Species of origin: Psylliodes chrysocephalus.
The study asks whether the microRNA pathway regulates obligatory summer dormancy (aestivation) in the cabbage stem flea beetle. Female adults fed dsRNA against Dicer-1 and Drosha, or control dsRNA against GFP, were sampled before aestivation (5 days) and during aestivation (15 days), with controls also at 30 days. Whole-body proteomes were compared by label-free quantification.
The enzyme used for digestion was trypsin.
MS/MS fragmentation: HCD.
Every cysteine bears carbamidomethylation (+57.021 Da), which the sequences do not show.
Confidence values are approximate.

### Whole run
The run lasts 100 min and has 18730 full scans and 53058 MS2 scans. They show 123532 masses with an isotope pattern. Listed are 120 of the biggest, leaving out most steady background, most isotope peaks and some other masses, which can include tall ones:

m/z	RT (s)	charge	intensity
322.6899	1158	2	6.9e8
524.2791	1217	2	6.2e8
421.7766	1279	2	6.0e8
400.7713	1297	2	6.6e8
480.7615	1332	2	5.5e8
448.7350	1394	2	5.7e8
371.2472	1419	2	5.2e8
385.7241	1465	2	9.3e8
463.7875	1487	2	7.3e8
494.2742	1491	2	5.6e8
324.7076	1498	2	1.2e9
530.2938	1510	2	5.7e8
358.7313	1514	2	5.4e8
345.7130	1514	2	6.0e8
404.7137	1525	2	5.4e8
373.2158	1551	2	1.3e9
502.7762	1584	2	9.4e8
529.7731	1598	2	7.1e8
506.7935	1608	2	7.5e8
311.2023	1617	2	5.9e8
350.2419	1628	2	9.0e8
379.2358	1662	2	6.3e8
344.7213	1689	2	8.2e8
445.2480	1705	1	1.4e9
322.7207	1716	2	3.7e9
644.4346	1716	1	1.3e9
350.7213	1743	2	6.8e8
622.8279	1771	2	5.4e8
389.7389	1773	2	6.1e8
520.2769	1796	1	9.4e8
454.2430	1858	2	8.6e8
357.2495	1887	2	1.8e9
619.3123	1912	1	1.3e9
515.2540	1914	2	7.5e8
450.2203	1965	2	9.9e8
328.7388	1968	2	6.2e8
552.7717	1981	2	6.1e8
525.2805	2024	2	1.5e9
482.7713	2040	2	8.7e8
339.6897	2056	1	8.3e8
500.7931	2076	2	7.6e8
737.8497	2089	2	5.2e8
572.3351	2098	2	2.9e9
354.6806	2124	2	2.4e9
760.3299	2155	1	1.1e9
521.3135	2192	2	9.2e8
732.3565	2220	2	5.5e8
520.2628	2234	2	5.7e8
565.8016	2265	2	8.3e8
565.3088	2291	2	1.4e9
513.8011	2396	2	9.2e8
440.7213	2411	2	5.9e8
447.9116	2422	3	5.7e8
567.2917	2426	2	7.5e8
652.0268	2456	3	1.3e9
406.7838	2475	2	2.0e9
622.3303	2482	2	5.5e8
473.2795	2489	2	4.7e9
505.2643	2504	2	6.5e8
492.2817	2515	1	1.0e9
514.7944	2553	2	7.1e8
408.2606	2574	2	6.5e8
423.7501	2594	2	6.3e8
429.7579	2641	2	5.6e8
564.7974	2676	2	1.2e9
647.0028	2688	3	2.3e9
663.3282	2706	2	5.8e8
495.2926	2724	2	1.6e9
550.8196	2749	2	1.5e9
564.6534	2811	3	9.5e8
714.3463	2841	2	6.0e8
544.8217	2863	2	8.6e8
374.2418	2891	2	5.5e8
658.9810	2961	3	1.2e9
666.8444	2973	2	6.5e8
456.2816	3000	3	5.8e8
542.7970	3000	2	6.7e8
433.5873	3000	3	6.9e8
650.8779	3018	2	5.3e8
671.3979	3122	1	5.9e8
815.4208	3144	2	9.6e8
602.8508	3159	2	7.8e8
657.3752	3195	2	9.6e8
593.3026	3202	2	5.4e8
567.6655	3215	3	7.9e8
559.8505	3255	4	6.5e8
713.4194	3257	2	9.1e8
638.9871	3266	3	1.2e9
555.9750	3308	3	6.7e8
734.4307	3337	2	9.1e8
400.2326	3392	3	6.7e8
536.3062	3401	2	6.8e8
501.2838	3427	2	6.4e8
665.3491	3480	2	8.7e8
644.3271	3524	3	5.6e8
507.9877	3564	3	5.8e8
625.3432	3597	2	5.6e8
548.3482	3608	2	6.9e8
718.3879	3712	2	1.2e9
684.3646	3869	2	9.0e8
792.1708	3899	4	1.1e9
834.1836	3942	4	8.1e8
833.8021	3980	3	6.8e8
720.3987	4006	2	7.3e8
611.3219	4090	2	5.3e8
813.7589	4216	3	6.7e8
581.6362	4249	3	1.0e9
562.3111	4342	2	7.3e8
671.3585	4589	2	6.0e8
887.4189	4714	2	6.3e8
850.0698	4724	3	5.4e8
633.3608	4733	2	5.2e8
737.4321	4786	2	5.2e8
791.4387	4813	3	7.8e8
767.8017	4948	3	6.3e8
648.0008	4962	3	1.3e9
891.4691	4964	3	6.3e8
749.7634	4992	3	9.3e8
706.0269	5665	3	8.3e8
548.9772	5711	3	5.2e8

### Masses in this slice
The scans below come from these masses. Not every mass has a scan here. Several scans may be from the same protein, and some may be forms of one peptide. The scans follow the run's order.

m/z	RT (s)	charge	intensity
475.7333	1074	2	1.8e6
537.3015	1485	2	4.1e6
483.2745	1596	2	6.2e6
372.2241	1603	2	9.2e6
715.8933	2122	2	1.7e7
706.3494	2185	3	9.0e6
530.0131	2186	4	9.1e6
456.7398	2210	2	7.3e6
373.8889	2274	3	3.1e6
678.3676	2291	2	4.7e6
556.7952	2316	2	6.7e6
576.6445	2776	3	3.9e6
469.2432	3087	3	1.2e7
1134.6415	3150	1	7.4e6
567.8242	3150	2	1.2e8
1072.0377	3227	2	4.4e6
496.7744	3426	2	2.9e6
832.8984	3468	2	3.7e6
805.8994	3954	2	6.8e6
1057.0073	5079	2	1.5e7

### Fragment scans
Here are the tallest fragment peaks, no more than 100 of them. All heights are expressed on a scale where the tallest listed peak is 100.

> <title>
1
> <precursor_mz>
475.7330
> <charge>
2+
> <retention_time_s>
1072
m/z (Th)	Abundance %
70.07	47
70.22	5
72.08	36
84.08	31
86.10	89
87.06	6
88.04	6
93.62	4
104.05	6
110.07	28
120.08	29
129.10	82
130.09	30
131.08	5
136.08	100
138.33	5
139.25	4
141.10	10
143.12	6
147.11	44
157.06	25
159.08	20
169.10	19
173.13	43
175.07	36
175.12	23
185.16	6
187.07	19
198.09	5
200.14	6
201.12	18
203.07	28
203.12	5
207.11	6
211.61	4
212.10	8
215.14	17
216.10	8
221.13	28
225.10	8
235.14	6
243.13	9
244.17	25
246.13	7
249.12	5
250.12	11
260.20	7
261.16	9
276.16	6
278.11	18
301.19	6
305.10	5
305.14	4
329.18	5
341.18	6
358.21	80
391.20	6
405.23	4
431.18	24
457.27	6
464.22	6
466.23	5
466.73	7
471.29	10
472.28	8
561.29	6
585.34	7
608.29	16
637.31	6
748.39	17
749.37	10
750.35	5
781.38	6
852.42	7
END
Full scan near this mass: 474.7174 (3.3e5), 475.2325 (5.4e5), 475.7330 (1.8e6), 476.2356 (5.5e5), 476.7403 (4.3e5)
Ranked matches:
- SDYNIPNK (0.99)
Ion assignments:
y1	147.11
y2	261.16
y3	358.21
y4	471.29
y5	585.34
y6	748.39
b2	203.07
y1-18	129.10
y1-17	130.09
y3-17	341.18
a2	175.07
precursor-18(2+)	466.73
internal-PN	212.10
internal-YN-28	250.12
internal-YN	278.11
immonium P	70.07
immonium K-17	84.08
immonium L/I	86.10
immonium N	87.06
immonium D	88.04
immonium Y	136.08

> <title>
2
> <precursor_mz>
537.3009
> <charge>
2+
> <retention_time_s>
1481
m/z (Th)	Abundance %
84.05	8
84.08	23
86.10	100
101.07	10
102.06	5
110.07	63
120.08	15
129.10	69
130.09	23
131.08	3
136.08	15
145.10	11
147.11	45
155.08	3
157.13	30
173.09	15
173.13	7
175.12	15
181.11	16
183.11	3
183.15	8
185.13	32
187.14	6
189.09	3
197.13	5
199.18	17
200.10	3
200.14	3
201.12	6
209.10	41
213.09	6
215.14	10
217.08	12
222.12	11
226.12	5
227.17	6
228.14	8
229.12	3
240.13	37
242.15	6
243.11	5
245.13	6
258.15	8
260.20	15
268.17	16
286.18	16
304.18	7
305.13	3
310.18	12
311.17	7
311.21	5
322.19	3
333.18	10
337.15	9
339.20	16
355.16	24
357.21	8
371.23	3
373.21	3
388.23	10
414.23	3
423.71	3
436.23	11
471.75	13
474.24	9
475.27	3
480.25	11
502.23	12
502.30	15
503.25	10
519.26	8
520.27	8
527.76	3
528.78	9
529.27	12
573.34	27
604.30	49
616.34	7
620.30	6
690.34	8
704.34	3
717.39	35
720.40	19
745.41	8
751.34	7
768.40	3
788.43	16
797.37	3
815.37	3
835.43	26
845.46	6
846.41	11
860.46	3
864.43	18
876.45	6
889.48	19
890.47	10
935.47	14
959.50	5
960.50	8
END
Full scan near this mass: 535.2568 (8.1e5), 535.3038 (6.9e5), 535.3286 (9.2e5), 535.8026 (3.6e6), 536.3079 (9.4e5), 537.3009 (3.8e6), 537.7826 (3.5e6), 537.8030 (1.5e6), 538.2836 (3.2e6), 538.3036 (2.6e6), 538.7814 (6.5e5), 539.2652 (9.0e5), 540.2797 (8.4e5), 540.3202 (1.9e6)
Ranked matches:
- LATAITDVNR (0.99)
Ion assignments:
y1	175.12
y3	388.23
y4	503.25
y5	604.30
y6	717.39
y7	788.43
y8	889.48
y9	960.50
b2	185.13
b3	286.18
b4	357.21
y8-18(2+)	436.23
y9-18(2+)	471.75
b3-18	268.17
b4-18	339.20
a2	157.13
precursor-17(2+)	528.78
immonium L/I	86.10
Another precursor seems to contribute: HALMTWGEK (2+), giving y1 147.11, b2 209.10, b3 322.19, y3 333.18, y4 519.26, y5 620.30, y6 751.34, y7 864.43, y8 935.47

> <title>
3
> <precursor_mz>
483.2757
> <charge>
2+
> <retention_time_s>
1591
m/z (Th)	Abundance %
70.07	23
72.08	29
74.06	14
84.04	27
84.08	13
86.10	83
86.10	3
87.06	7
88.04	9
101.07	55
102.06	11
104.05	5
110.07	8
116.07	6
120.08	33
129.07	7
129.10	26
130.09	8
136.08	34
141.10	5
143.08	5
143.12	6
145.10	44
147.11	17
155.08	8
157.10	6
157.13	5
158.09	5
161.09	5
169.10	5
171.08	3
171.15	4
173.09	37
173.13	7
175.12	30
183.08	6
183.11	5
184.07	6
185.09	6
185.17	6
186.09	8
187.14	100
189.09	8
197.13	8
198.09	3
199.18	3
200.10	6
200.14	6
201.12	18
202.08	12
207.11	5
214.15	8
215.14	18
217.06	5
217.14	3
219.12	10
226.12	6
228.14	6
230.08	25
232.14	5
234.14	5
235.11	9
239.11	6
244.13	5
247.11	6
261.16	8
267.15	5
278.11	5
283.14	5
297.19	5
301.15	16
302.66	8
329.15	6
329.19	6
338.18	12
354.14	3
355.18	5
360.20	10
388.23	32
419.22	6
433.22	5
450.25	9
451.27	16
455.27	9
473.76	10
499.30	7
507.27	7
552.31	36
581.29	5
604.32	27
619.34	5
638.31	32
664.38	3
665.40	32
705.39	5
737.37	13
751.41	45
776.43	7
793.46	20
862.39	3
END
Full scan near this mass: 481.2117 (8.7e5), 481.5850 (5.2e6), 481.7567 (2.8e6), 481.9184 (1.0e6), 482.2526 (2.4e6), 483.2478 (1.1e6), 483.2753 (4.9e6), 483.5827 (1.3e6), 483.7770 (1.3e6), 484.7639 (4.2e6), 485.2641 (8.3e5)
Ranked matches:
- TAQITLYR (0.99)
Ion assignments:
y1	175.12
y2	338.18
y3	451.27
y4	552.31
y5	665.40
y6	793.46
b2	173.09
b3	301.15
y1-17	158.09
y6-17	776.43
y6-18(2+)	388.23
b2-18	155.08
b3-18	283.14
a1	74.06
a2	145.10
immonium Q-17	84.04
immonium L/I	86.10
immonium Q	101.07
immonium Y	136.08

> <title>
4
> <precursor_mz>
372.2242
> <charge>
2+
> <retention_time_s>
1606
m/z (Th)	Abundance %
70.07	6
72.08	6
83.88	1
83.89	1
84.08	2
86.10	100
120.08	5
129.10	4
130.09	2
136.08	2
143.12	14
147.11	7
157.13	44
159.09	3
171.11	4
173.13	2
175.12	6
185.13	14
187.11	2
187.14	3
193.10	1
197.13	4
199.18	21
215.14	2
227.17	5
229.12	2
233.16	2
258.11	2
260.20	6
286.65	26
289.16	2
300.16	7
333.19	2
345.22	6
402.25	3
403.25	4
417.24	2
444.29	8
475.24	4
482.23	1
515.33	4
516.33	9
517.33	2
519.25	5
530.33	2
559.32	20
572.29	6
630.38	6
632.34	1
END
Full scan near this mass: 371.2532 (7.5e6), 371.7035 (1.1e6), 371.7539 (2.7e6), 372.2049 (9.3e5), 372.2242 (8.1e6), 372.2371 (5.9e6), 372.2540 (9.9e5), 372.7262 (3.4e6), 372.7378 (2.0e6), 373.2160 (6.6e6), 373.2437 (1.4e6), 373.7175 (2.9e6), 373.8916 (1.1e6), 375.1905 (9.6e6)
Ranked matches: none found

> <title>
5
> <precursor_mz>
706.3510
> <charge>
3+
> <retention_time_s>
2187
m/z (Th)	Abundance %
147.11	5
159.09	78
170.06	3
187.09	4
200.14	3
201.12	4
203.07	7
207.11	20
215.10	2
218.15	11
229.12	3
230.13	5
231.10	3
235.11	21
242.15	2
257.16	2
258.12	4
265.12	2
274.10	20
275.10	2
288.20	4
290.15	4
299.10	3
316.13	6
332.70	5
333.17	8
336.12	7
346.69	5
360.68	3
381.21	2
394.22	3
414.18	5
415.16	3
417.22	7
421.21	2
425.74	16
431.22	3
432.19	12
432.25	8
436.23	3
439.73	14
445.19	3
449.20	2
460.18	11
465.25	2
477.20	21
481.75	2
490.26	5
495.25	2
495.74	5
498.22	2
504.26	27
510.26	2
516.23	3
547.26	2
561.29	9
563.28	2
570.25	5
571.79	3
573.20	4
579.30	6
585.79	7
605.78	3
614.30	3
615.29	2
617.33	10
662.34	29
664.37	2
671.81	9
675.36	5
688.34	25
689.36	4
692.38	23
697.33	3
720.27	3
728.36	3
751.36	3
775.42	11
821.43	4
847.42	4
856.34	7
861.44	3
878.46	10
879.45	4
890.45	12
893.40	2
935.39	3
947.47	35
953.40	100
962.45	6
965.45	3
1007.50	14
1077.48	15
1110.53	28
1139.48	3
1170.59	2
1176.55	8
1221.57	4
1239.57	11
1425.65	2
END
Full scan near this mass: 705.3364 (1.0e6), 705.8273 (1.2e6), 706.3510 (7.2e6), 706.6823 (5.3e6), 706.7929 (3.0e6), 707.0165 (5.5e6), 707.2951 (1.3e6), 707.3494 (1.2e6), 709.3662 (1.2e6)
Ranked matches:
- KQHANIWEYGDITEVDAK (0.99)
Ion assignments:
y1	147.11
y2	218.15
y3	333.17
y4	432.25
y5	561.29
y6	662.34
y7	775.42
y8	890.45
y9	947.47
y10	1110.53
y11	1239.57
y12	1425.65
b2	257.16
b3	394.22
b4	465.25
b5	579.30
b5(2+)	290.15
b6	692.38
b6(2+)	346.69
b7	878.46
b7(2+)	439.73
b8	1007.50
b8(2+)	504.26
b9(2+)	585.79
b10(2+)	614.30
b11(2+)	671.81
b12(2+)	728.36
y2-18	200.14
y2-17	201.12
y10-17(2+)	547.26
y11-18	1221.57
b6-17	675.36
b7-17	861.44
b7-17(2+)	431.22
b8-18(2+)	495.25
b8-17(2+)	495.74
b10-17(2+)	605.78
internal-VD	215.10
internal-DI	229.12
internal-TE	231.10
internal-WE	316.13
internal-YGD	336.12
internal-HANI	436.23
internal-TEVD	445.19
internal-YGDI	449.20
immonium W	159.09

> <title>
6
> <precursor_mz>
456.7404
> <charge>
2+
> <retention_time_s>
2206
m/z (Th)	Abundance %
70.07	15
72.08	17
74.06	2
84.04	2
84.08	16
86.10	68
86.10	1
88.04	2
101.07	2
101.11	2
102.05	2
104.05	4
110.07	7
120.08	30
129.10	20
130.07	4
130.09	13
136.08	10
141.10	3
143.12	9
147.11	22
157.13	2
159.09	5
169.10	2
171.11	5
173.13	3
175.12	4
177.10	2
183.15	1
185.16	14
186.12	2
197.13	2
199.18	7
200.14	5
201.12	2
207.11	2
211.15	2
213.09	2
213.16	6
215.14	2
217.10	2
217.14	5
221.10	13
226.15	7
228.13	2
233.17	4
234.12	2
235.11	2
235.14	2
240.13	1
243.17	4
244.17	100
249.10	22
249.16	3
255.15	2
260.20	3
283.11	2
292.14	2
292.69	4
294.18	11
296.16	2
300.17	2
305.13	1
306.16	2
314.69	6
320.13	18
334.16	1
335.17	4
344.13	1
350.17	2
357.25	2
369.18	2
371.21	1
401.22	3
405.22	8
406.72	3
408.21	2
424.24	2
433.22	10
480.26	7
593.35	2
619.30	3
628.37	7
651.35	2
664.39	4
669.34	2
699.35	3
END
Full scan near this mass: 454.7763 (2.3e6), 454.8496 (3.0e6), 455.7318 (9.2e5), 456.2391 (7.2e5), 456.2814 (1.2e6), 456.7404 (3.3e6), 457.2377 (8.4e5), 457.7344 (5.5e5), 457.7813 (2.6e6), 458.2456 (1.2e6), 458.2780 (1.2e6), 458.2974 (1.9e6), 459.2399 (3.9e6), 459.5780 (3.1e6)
Ranked matches:
- (pyro)-QHAIWFK (0.99)
Ion assignments:
y1	147.11
y2	294.18
y3	480.26
y4	593.35
y5	664.39
y6(2+)	401.22
b2	249.10
b3	320.13
b4	433.22
b5	619.30
y1-18	129.10
y1-17	130.09
a1	84.04
a2	221.10
a3	292.14
a4	405.22
internal-AIW	371.21
immonium K-17	84.08
immonium L/I	86.10
immonium Q	101.07
immonium K	101.11
immonium H	110.07
immonium F	120.08
immonium W	159.09

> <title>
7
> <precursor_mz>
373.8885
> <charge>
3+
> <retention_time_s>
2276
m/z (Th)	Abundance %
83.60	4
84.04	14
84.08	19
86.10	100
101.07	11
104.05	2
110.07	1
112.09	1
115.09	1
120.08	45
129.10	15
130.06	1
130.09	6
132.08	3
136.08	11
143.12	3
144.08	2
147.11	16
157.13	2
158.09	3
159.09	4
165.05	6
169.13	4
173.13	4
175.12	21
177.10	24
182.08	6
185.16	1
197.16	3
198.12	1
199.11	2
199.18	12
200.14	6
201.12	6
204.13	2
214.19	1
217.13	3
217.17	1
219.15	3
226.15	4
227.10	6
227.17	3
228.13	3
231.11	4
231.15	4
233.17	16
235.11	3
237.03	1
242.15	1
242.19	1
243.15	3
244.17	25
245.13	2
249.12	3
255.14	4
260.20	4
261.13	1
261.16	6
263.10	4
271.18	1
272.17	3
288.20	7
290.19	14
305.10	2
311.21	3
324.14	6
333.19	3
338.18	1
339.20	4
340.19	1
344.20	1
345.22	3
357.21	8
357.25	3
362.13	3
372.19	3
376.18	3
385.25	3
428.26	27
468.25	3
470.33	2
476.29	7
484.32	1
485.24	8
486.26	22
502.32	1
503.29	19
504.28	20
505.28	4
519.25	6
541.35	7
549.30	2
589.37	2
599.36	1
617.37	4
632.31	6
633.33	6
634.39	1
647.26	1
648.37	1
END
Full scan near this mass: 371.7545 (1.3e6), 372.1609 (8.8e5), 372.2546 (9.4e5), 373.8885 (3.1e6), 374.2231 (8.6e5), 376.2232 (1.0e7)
Ranked matches:
- KLDFLQSIR (0.70)
Ion assignments:
y1	175.12
y2	288.20
y4	503.29
b2	242.19
b3	357.21
b4	504.28
b5	617.37
y1-17	158.09
y2-17	271.18
y4-18(2+)	243.15
b3-18	339.20
b5-18	599.36
a2	214.19
a4	476.29
a5	589.37
internal-LDF	376.18
immonium Q-17	84.04
immonium K-17	84.08
immonium L/I	86.10
immonium Q	101.07
immonium R-17	112.09
immonium F	120.08

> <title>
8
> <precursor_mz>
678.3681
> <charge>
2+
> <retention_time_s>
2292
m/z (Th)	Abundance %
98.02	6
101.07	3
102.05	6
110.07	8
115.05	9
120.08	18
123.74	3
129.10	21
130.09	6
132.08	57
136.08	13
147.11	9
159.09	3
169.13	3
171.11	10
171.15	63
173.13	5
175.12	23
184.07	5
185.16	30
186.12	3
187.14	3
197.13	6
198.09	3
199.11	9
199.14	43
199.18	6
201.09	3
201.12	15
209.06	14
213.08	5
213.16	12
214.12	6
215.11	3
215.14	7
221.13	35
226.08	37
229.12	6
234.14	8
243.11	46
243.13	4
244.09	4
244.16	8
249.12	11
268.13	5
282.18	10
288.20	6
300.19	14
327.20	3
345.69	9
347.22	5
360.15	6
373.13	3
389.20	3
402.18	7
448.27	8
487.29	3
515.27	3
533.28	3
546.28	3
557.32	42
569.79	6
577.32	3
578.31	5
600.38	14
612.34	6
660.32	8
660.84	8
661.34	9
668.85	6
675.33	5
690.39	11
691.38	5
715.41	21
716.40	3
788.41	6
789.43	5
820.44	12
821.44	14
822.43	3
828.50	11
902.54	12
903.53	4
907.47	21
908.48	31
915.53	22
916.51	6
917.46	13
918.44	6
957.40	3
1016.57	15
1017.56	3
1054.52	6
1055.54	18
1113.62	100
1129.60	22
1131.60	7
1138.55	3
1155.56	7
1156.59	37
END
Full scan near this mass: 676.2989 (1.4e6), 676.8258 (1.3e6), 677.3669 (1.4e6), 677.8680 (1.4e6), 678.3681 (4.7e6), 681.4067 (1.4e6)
Ranked matches:
- NQPTSIDLNVVR (0.99)
Ion assignments:
y1	175.12
y4	487.29
y5	600.38
y6	715.41
y7	828.50
y8	915.53
y9	1016.57
y10	1113.62
y10(2+)	557.32
b2	243.11
y11-18(2+)	612.34
b2-17	226.08
a2	215.11
internal-LNV	327.20
immonium Q	101.07
Another precursor seems to contribute: VVTFSGSVETLSK (2+), giving y1 147.11, b2 199.14, b3 300.19, y5 577.32, y8 820.44, y9 907.47

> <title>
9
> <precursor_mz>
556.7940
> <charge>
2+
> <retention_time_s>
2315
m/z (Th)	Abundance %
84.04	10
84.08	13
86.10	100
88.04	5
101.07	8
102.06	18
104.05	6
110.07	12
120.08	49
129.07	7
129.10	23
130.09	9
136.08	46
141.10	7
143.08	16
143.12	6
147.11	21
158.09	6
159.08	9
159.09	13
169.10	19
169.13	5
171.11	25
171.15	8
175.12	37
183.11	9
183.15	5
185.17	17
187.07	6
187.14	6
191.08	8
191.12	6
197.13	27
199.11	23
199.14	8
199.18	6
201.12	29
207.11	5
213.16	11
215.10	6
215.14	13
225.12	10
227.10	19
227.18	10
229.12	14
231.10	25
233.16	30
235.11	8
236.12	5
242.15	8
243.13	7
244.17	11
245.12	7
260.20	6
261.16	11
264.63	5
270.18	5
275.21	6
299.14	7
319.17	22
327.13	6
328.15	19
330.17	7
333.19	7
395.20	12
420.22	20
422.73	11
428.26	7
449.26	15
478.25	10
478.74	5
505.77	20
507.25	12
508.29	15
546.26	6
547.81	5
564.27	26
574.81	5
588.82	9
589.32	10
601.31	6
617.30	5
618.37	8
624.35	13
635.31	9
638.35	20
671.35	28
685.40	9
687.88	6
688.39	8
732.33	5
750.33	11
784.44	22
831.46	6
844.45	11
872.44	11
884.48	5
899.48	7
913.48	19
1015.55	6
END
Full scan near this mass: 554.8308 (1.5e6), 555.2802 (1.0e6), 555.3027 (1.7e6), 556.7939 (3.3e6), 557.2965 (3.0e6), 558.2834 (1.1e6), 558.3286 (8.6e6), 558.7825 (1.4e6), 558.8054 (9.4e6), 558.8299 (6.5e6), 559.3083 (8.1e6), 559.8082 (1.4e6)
Ranked matches:
- TPEIYLGYR with an M+1 precursor (0.99)
Ion assignments:
y1	175.12
y3	395.20
y4	508.29
y5	671.35
y6	784.44
y7	913.48
y8(2+)	505.77
b2	199.11
b3	328.15
y1-17	158.09
a2	171.11
immonium E-18	84.04
immonium L/I	86.10
immonium E	102.06
immonium Y	136.08

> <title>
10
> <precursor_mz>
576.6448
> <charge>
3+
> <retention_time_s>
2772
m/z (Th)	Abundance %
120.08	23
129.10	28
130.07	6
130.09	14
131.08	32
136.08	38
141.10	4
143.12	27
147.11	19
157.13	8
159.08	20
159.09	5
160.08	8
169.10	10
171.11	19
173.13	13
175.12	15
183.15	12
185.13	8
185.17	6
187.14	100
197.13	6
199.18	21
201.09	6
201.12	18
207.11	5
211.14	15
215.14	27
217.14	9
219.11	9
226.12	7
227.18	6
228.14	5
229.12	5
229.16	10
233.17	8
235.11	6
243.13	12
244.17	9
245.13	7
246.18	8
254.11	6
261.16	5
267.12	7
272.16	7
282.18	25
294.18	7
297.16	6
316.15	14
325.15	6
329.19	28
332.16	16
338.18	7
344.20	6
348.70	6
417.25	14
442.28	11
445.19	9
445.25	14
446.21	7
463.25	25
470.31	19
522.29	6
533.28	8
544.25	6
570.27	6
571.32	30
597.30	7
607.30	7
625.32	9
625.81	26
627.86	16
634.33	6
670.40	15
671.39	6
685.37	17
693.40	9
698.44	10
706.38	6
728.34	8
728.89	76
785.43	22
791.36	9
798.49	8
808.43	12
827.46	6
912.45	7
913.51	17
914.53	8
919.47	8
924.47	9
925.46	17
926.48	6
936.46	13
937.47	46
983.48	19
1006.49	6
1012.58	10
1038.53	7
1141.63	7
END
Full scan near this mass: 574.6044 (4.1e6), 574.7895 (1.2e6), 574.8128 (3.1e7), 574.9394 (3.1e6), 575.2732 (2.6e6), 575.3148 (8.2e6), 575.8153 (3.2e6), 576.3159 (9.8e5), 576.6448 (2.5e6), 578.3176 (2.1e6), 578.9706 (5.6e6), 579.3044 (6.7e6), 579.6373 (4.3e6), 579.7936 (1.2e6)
Ranked matches:
- SAISDIEVDKVELPGR (0.99)
Ion assignments:
y1	175.12
y3	329.19
y4	442.28
y5	571.32
y6	670.40
y7	798.49
y8	913.51
y9	1012.58
y10	1141.63
y11(2+)	627.86
y12(2+)	685.37
y13(2+)	728.89
y14(2+)	785.43
b2	159.08
b3	272.16
a2	131.08
a3	244.17
internal-ISD	316.15
internal-SDIE	445.19

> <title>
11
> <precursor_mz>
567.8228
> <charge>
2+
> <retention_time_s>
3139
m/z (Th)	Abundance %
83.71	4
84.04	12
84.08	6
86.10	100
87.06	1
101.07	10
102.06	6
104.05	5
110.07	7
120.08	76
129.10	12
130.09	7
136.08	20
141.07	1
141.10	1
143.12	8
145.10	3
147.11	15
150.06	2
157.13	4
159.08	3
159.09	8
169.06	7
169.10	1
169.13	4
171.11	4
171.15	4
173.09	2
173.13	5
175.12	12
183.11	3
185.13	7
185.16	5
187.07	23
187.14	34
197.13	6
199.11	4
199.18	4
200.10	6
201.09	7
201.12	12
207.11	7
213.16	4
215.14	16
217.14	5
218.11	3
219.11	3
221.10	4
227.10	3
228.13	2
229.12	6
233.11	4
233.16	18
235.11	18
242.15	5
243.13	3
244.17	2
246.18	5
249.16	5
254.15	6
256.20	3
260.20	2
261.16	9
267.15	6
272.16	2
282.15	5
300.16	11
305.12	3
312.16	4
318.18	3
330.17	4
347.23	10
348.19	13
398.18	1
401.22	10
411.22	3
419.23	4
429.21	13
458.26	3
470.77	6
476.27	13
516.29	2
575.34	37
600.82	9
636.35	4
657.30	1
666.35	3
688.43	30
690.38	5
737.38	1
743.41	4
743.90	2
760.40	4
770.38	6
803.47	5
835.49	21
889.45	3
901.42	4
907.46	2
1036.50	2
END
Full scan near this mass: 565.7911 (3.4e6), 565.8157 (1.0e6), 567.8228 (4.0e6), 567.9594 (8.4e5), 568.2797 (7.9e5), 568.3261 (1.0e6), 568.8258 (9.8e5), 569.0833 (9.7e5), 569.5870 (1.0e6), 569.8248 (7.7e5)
Ranked matches:
- EGLFIVETVK (0.99)
Ion assignments:
y1	147.11
y2	246.18
y3	347.23
y4	476.27
y5	575.34
y6	688.43
y7	835.49
b2	187.07
b3	300.16
y1-18	129.10
y1-17	130.09
y4-18	458.26
b2-18	169.06
b3-18	282.15
b4-18	429.21
a1	102.06
a2	159.08
a3	272.16
internal-GL-28	143.12
internal-GL	171.11
internal-TV-28	173.13
internal-TV-18	183.11
internal-IV-28	185.16
internal-TV	201.12
internal-IV	213.16
internal-VE	229.12
internal-LF-28	233.16
internal-LF	261.16
internal-VET-18	312.16
internal-GLF	318.18
internal-VET	330.17
immonium E-18	84.04
immonium K-17	84.08
immonium L/I	86.10
immonium F	120.08

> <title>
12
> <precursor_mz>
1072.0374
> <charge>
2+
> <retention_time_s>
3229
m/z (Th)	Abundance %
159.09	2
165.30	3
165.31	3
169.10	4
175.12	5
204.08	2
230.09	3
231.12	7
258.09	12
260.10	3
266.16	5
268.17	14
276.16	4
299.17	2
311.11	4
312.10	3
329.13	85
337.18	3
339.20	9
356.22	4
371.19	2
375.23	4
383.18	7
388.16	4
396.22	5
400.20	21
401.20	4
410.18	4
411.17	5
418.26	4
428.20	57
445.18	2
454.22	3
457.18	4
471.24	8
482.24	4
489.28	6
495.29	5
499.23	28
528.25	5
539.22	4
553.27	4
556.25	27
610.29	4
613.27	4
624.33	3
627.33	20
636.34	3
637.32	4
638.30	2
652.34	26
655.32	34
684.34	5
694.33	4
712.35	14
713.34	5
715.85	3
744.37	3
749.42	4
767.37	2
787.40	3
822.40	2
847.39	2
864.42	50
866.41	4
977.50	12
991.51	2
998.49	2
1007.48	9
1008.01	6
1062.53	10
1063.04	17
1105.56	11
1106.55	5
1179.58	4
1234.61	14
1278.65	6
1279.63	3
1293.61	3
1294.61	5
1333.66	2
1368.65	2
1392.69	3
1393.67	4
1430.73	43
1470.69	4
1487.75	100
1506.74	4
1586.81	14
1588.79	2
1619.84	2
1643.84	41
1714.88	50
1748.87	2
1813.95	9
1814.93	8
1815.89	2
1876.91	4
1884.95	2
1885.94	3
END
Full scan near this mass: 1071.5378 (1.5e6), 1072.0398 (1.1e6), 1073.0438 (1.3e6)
Ranked matches: unassigned

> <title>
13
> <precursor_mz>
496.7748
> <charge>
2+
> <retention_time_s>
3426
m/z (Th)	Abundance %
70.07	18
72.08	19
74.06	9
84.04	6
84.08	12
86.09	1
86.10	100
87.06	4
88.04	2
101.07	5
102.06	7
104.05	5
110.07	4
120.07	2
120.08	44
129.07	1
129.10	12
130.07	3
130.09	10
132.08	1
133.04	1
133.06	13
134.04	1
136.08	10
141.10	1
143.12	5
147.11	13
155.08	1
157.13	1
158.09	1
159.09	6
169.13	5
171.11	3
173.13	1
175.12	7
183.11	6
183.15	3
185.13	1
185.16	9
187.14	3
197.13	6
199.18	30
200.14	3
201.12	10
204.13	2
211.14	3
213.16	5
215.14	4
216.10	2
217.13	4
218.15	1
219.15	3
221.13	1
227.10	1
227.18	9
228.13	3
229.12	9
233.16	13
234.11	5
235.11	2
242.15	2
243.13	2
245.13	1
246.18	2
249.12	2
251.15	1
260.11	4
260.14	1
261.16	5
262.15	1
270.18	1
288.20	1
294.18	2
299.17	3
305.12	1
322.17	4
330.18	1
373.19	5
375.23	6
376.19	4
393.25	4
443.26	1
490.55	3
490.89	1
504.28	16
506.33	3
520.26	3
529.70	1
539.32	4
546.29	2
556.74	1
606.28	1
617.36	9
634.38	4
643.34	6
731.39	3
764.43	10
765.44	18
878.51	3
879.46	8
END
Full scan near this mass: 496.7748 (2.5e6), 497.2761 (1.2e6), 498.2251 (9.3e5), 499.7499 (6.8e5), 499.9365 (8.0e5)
Ranked matches:
- LDFLQ(deam)SIR (0.95)
Ion assignments:
y1	175.12
y2	288.20
y3	375.23
y4	504.28
y5	617.36
y6	764.43
y7	879.46
b2	229.12
b3	376.19
y1-17	158.09
a2	201.12
immonium L/I	86.10
immonium D	88.04
immonium F	120.08

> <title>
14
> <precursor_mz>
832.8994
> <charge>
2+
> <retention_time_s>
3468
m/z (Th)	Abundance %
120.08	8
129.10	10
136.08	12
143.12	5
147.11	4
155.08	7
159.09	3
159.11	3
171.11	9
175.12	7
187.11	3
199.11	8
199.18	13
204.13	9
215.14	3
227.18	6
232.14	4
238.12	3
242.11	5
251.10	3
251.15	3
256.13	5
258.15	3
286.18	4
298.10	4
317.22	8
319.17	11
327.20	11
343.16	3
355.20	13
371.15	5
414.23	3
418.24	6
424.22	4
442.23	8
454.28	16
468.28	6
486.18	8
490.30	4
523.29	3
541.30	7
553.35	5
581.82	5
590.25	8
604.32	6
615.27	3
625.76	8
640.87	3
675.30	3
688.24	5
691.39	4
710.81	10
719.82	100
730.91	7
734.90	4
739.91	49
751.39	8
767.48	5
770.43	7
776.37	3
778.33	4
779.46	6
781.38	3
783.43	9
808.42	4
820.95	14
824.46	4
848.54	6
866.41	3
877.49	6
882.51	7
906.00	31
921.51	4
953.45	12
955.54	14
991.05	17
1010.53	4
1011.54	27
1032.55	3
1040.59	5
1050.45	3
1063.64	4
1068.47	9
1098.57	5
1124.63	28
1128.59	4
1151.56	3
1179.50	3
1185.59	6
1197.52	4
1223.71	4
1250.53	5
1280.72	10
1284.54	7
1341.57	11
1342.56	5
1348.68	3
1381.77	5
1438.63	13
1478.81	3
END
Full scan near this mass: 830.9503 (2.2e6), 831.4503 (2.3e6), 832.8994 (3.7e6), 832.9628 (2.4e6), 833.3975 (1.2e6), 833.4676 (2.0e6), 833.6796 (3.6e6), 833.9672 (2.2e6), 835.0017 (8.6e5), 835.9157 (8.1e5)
Ranked matches:
- LLPGSEDSDFWVSGR (0.99)
Ion assignments:
y1	175.12
y2	232.14
y3	319.17
y4	418.24
y5	604.32
y6	751.39
y7	866.41
y8	953.45
y9	1068.47
y10	1197.52
y11	1284.54
y12	1341.57
y13	1438.63
y13(2+)	719.82
b2	227.18
b5	468.28
y10-18	1179.50
y13-18(2+)	710.81
a2	199.18
internal-PGS	242.11
internal-LPGS	355.20
internal-PGSE	371.15
internal-PGSED	486.18
immonium F	120.08
immonium W	159.09

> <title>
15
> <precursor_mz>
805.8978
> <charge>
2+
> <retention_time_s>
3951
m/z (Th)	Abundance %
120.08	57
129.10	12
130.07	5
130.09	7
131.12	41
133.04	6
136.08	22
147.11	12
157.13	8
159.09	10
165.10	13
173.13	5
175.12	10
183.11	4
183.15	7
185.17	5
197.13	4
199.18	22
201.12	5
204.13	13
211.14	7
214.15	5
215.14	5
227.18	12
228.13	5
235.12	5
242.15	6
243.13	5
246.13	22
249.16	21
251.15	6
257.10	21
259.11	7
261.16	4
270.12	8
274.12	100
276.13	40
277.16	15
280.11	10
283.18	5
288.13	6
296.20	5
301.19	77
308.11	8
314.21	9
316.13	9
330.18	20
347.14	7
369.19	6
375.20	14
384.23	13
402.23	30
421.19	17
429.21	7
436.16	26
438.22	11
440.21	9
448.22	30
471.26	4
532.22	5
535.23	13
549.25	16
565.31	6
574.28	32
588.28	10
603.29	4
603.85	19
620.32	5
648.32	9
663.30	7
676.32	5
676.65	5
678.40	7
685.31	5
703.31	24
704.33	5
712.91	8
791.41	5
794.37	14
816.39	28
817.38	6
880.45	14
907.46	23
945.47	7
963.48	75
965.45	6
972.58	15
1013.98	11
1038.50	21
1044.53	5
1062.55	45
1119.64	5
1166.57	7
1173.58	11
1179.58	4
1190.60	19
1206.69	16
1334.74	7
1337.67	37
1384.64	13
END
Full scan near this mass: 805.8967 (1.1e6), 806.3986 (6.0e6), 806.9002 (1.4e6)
Ranked matches:
- LCFQVFLEGDTPGK (0.99)
Ion assignments:
y1	147.11
y2	204.13
y3	301.19
y4	402.23
y6	574.28
y9	963.48
y10	1062.55
y11	1190.60
y12	1337.67
b2	274.12
b3	421.19
b4	549.25
b5	648.32
y1-18	129.10
y1-17	130.09
y3-18	283.18
y4-18	384.23
y7-18	685.31
y9-18	945.47
y10-18	1044.53
y11-17	1173.58
b4-17	532.22
a2	246.13
a5	620.32
internal-LE-28	215.14
internal-QV	228.13
internal-LE	243.13
internal-FL	261.16
internal-FQ	276.13
internal-CF-28	280.11
internal-CF	308.11
internal-FQV	375.20
internal-CFQ	436.16
internal-CFQV	535.23
immonium F	120.08
immonium C(cam)	133.04

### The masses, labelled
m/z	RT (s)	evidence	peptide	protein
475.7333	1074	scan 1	SDYNIPNK	Valine--tRNA ligase (A0A9P0G7Q9)
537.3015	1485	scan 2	LATAITDVNR	Valine--tRNA ligase (A0A9P0G7Q9)
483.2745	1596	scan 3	TAQITLYR	Valine--tRNA ligase (A0A9P0G7Q9)
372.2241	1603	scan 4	unassigned	-
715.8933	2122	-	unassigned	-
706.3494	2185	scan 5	KQHANIWEYGDITEVDAK	Staphylococcal nuclease domain-containing protein 1 (A0A9P0CYG5)
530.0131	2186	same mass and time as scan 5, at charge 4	KQHANIWEYGDITEVDAK	Staphylococcal nuclease domain-containing protein 1 (A0A9P0CYG5)
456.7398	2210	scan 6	(pyro)-QHAIWFK	RHD domain-containing protein (A0A9P0CCG8)
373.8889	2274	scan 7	KLDFLQSIR (uncertain)	Valine--tRNA ligase (A0A9P0G7Q9), if the peptide is right
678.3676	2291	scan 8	NQPTSIDLNVVR	RHD domain-containing protein (A0A9P0CCG8)
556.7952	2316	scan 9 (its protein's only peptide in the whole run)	TPEIYLGYR with an M+1 precursor	SWI/SNF complex subunit SMARCC2 (A0A9P0CNU8) (rests on one peptide)
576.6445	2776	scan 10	SAISDIEVDKVELPGR	Valine--tRNA ligase (A0A9P0G7Q9)
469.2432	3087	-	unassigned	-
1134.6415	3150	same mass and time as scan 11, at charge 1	EGLFIVETVK	Staphylococcal nuclease domain-containing protein 1 (A0A9P0CYG5)
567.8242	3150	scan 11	EGLFIVETVK	Staphylococcal nuclease domain-containing protein 1 (A0A9P0CYG5)
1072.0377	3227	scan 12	unassigned	-
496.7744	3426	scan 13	LDFLQ(deam)SIR	Valine--tRNA ligase (A0A9P0G7Q9)
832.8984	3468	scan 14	LLPGSEDSDFWVSGR	Valine--tRNA ligase (A0A9P0G7Q9)
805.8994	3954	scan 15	LCFQVFLEGDTPGK	RHD domain-containing protein (A0A9P0CCG8)
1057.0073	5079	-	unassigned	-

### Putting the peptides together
- Scans 1, 2, 3, 10, 13 and 14: 6 peptides of Valine--tRNA ligase (PSYICH_LOCUS2540, A0A9P0G7Q9). These scans cover residues 271-286, 532-546, 778-787, 831-838, 912-919 and 995-1002 of its 1050 residues. Scan 7 may belong here too.
- Scans 5 and 11: 2 peptides of Staphylococcal nuclease domain-containing protein 1 (PSYICH_LOCUS7864, A0A9P0CYG5). These scans cover residues 847-856 and 876-893 of its 899 residues.
- Scans 6, 8 and 15: 3 peptides of RHD domain-containing protein (PSYICH_LOCUS1164, A0A9P0CCG8). These scans cover residues 223-248 and 326-332 of its 537 residues.